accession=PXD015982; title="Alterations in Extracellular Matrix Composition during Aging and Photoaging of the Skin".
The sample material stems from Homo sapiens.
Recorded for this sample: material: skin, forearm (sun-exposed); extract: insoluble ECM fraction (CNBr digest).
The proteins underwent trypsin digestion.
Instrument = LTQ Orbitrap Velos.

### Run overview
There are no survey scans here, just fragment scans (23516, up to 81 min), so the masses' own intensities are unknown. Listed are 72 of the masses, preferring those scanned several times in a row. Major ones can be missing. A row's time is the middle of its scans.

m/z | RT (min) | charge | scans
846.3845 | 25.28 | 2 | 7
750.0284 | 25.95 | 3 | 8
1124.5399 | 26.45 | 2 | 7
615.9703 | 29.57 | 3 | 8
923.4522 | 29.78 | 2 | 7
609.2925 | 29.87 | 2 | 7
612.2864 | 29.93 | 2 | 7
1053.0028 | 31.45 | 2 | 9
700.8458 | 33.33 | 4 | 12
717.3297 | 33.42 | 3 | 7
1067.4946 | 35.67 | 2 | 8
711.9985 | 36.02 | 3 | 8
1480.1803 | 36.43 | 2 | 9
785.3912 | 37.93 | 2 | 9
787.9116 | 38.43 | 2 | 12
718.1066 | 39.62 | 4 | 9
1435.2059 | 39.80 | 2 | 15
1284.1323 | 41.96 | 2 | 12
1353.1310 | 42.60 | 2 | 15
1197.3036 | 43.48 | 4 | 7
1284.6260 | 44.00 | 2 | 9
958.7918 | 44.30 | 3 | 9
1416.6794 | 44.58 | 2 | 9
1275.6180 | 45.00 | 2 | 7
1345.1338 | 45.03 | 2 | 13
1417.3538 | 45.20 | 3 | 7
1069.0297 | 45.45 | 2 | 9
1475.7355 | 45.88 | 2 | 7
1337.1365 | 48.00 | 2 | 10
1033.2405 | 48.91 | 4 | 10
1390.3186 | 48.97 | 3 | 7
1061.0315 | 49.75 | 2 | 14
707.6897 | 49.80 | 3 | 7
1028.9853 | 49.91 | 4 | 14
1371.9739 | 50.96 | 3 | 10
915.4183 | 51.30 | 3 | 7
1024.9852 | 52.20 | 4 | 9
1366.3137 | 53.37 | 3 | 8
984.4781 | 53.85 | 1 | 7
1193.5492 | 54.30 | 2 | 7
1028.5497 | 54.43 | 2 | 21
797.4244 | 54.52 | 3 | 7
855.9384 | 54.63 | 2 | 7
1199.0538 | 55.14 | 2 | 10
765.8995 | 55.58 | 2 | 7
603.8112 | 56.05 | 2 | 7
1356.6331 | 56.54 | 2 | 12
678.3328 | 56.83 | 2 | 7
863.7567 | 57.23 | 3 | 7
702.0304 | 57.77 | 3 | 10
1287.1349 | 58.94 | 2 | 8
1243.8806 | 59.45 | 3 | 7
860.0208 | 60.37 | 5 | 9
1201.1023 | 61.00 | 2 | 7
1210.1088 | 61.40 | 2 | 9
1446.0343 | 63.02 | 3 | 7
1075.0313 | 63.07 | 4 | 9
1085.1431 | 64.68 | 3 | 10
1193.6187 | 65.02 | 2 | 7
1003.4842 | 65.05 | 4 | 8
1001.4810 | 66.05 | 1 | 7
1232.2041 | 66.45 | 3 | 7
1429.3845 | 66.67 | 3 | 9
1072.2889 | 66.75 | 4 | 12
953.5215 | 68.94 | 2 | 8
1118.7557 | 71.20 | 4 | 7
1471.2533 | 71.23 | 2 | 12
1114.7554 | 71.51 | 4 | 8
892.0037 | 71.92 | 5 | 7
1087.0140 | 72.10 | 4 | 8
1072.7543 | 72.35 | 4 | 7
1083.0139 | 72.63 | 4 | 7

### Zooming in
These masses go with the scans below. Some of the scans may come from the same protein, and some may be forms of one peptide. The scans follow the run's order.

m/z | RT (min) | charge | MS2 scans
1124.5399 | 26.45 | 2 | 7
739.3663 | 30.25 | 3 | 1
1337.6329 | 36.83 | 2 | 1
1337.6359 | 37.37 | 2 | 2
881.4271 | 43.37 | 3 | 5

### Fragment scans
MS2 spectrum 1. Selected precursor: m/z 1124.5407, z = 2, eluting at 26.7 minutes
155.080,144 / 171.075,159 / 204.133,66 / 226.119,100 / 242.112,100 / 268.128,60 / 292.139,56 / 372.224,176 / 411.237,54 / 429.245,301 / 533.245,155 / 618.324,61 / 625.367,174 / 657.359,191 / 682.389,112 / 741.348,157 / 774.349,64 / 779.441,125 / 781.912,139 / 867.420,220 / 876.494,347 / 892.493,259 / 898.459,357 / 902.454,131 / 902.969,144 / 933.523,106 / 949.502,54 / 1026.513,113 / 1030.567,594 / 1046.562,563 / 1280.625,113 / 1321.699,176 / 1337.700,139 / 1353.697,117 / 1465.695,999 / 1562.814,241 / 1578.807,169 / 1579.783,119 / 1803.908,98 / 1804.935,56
Top hit: GENGSP[Oxidation]GAP[Oxidation]GAPGHPGPPGPVGPAGK
Confidence: 0.15
Other candidates: GENGSP[Oxidation]GAPGAPGHP[Oxidation]GPPGPVGPAGK (0.10); GENGSP[Oxidation]GAPGAP[Oxidation]GHPGPPGPVGPAGK (0.10)
Same sequence; the site is what is uncertain.
Source protein: Collagen alpha-1(III) chain (COL3A1, P02461), if the peptide is right
Marked peaks (top candidate): 204.133 is y2, 372.224 is y4, 429.245 is y5, 625.367 is y7, 682.389 is y8, 779.441 is y9, 876.494 is y10, 933.523 is y11, 1030.567 is y12, 1321.699 is y15, 1562.814 is y18, 781.912 is y18++, 1803.908 is y21, 902.454 is y21++, 226.119 is int GAP, 242.112 is int P[Oxidation]GA, 292.139 is int PGH, 533.245 is int P[Oxidation]GAPGH

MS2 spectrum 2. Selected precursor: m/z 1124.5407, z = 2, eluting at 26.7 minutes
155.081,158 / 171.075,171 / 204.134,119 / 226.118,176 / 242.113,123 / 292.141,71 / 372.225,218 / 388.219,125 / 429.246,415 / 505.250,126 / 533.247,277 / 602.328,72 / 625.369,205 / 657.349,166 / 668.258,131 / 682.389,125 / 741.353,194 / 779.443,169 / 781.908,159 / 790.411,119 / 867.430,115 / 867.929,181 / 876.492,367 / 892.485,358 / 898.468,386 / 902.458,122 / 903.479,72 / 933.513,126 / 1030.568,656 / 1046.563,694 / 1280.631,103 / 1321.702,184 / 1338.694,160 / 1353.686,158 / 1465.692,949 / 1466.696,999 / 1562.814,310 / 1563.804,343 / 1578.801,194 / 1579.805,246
Top hit: GENGSP[Oxidation]GAP[Oxidation]GAPGHPGPPGPVGPAGK
Confidence: 0.35
Source protein: Collagen alpha-1(III) chain (COL3A1, P02461), if the peptide is right
Marked peaks: 204.134 is y2, 372.225 is y4, 429.246 is y5, 625.369 is y7, 682.389 is y8, 779.443 is y9, 876.492 is y10, 933.513 is y11, 1030.568 is y12, 1321.702 is y15, 1562.814 is y18, 781.908 is y18++, 902.458 is y21++, 668.258 is b8-H2O, 226.118 is int GAP, 242.113 is int P[Oxidation]GA, 292.141 is int PGH, 533.247 is int P[Oxidation]GAPGH, 1563.804 is y18 iso1

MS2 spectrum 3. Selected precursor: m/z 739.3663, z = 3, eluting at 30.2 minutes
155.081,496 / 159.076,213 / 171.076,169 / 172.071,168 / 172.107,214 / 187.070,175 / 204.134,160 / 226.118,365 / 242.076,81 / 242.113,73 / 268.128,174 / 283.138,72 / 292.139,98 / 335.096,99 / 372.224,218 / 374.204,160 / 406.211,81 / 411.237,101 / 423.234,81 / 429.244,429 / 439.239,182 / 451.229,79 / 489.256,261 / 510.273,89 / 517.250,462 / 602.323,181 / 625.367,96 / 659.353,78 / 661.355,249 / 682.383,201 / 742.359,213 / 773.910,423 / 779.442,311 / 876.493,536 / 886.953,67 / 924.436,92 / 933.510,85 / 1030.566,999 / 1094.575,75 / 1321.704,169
Top hit: GENGSPGAPGAPGHPGPPGPVGPAGK
Confidence: 0.90
Source protein: Collagen alpha-1(III) chain (COL3A1, P02461)
Marked peaks: 204.134 is y2, 372.224 is y4, 429.244 is y5, 625.367 is y7, 682.383 is y8, 779.442 is y9, 876.493 is y10, 933.510 is y11, 1030.566 is y12, 1321.704 is y15, 661.355 is y15++, 773.910 is y18++, 187.070 is b2, 159.076 is a2, 155.081 is int PG, 172.071 is int NG, 226.118 is int PGA, 242.113 is int GSP, 283.138 is int GAPG, 292.139 is int PGH, 406.211 is int PGPPG, 451.229 is int PGAPGA, 517.250 is int PGAPGH

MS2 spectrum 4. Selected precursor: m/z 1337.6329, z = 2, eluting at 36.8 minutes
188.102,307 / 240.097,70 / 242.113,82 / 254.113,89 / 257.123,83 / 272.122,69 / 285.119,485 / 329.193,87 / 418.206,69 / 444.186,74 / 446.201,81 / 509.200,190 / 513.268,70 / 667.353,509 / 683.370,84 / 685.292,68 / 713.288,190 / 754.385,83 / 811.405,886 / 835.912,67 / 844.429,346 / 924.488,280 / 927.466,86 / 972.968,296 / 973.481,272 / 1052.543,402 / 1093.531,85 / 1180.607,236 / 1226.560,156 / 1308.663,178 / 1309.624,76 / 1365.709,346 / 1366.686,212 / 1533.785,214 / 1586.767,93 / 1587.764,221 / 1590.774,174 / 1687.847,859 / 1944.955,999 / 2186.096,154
Top hit: GFP[Oxidation]GNP[Oxidation]GAP[Oxidation]GSPGPAGQQGAIGSP[Oxidation]GPAGPR
Confidence: 0.55
Other candidates: GFP[Oxidation]GNP[Oxidation]GAP[Oxidation]GSPGPAGQQGAIGSPGP[Oxidation]AGPR (0.15)
Same sequence; the site is what is uncertain.
Source protein: Collagen alpha-1(III) chain (COL3A1, P02461), if the peptide is right
Marked peaks (top candidate): 329.193 is y3, 667.353 is y7, 754.385 is y8, 811.405 is y9, 924.488 is y10, 1052.543 is y12, 1180.607 is y13, 1308.663 is y14, 1533.785 is y17, 1687.847 is y19, 844.429 is y19++, 1944.955 is y22, 1093.531 is y25++, 835.912 is y19-NH3++, 713.288 is b8-NH3, 242.113 is int P[Oxidation]GA, 257.123 is int QQ, 285.119 is int P[Oxidation]GN

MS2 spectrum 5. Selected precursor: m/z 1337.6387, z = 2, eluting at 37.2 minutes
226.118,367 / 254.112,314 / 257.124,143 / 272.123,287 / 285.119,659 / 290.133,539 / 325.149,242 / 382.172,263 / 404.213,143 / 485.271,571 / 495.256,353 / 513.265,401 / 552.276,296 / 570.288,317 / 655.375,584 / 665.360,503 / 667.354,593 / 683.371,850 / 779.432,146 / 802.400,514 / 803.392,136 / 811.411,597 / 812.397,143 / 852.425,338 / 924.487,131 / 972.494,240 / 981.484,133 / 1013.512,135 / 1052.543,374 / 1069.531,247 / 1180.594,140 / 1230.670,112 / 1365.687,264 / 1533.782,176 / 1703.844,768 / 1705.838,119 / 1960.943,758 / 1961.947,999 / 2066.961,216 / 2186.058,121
Top hit: GFP[Oxidation]GNPGAP[Oxidation]GSP[Oxidation]GPAGQQGAIGSP[Oxidation]GPAGPR
Confidence: 0.30
Source protein: Collagen alpha-1(III) chain (COL3A1, P02461), if the peptide is right
Marked peaks: 667.354 is y7, 811.411 is y9, 924.487 is y10, 1052.543 is y12, 1180.594 is y13, 1365.687 is y15, 1533.782 is y17, 1703.844 is y19, 852.425 is y19++, 1960.943 is y22, 2186.058 is y25, 226.118 is int PGA, 257.124 is int AGQ, 285.119 is int P[Oxidation]GN, 382.172 is int P[Oxidation]GNP, 1961.947 is y22 iso1

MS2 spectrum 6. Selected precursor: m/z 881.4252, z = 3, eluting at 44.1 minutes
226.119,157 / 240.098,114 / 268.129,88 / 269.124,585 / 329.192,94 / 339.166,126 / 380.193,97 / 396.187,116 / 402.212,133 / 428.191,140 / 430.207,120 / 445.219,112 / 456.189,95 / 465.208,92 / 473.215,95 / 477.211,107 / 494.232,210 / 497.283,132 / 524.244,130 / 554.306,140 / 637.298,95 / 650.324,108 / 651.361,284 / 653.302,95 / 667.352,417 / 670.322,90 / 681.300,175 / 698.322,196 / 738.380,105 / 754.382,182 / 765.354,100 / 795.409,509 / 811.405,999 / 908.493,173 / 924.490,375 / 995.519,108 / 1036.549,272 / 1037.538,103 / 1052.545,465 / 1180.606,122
Top hit: no confident match

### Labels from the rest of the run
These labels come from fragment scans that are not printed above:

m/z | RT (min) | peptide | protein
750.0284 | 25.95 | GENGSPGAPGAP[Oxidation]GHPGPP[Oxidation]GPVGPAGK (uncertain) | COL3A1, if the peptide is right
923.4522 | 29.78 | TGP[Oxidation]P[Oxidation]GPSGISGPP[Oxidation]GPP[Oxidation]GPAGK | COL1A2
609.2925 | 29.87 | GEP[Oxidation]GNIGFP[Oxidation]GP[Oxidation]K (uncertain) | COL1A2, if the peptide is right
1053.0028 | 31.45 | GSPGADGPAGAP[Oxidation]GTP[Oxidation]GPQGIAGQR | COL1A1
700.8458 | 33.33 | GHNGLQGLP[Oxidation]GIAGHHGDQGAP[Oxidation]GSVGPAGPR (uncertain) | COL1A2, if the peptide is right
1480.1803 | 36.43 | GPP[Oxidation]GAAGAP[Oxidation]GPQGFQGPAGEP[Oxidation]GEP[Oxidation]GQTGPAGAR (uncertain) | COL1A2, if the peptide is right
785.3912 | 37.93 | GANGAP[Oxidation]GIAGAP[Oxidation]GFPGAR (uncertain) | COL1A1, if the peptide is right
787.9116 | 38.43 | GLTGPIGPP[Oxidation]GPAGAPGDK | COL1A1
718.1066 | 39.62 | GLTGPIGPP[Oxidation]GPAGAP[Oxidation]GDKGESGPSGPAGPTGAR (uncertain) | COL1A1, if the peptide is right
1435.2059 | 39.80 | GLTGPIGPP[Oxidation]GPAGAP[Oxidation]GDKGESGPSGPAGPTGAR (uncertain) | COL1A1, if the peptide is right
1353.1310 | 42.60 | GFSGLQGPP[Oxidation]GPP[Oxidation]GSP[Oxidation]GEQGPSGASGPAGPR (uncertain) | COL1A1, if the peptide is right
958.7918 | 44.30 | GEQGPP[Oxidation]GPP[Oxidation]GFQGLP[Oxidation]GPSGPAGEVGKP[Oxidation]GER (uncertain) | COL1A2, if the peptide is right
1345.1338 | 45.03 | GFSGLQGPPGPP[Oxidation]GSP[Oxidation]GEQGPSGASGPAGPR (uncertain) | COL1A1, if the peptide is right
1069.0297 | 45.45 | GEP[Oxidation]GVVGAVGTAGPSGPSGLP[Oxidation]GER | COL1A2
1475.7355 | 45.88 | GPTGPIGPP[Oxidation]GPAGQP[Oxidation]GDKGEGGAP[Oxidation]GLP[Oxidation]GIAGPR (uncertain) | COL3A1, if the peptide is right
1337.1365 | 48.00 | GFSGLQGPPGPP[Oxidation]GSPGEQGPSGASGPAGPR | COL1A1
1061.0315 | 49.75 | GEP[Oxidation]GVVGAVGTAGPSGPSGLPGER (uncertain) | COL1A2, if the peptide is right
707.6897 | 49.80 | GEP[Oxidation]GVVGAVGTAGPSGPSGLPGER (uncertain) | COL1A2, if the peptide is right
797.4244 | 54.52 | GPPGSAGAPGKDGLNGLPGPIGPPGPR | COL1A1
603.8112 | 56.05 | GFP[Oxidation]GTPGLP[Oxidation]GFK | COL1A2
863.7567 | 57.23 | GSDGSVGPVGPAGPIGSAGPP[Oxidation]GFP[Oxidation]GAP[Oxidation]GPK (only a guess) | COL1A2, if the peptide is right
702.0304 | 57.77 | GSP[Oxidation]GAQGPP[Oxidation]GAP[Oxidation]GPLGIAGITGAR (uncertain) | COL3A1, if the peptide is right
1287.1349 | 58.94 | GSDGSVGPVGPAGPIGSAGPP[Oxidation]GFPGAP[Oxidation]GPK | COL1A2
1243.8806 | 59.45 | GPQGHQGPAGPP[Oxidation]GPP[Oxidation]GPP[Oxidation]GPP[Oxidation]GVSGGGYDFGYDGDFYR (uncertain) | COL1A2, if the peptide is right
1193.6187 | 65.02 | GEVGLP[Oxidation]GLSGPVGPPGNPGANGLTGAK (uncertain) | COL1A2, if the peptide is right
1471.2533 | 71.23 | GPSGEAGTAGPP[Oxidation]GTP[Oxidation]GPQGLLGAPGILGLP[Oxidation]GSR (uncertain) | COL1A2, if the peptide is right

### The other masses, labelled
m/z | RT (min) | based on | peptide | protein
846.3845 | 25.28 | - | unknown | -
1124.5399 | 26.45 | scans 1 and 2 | GENGSP[Oxidation]GAP[Oxidation]GAPGHPGPPGPVGPAGK (only a guess) | COL3A1, if the peptide is right
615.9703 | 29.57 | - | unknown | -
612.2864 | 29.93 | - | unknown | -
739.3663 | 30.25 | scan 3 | GENGSPGAPGAPGHPGPPGPVGPAGK | COL3A1
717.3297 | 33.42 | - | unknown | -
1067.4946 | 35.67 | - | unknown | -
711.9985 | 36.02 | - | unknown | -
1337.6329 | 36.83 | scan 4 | GFP[Oxidation]GNP[Oxidation]GAP[Oxidation]GSPGPAGQQGAIGSP[Oxidation]GPAGPR (uncertain) | COL3A1, if the peptide is right
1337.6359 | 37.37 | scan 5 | GFP[Oxidation]GNPGAP[Oxidation]GSP[Oxidation]GPAGQQGAIGSP[Oxidation]GPAGPR (only a guess) | COL3A1, if the peptide is right
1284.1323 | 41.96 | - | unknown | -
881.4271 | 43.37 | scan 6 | unknown | -
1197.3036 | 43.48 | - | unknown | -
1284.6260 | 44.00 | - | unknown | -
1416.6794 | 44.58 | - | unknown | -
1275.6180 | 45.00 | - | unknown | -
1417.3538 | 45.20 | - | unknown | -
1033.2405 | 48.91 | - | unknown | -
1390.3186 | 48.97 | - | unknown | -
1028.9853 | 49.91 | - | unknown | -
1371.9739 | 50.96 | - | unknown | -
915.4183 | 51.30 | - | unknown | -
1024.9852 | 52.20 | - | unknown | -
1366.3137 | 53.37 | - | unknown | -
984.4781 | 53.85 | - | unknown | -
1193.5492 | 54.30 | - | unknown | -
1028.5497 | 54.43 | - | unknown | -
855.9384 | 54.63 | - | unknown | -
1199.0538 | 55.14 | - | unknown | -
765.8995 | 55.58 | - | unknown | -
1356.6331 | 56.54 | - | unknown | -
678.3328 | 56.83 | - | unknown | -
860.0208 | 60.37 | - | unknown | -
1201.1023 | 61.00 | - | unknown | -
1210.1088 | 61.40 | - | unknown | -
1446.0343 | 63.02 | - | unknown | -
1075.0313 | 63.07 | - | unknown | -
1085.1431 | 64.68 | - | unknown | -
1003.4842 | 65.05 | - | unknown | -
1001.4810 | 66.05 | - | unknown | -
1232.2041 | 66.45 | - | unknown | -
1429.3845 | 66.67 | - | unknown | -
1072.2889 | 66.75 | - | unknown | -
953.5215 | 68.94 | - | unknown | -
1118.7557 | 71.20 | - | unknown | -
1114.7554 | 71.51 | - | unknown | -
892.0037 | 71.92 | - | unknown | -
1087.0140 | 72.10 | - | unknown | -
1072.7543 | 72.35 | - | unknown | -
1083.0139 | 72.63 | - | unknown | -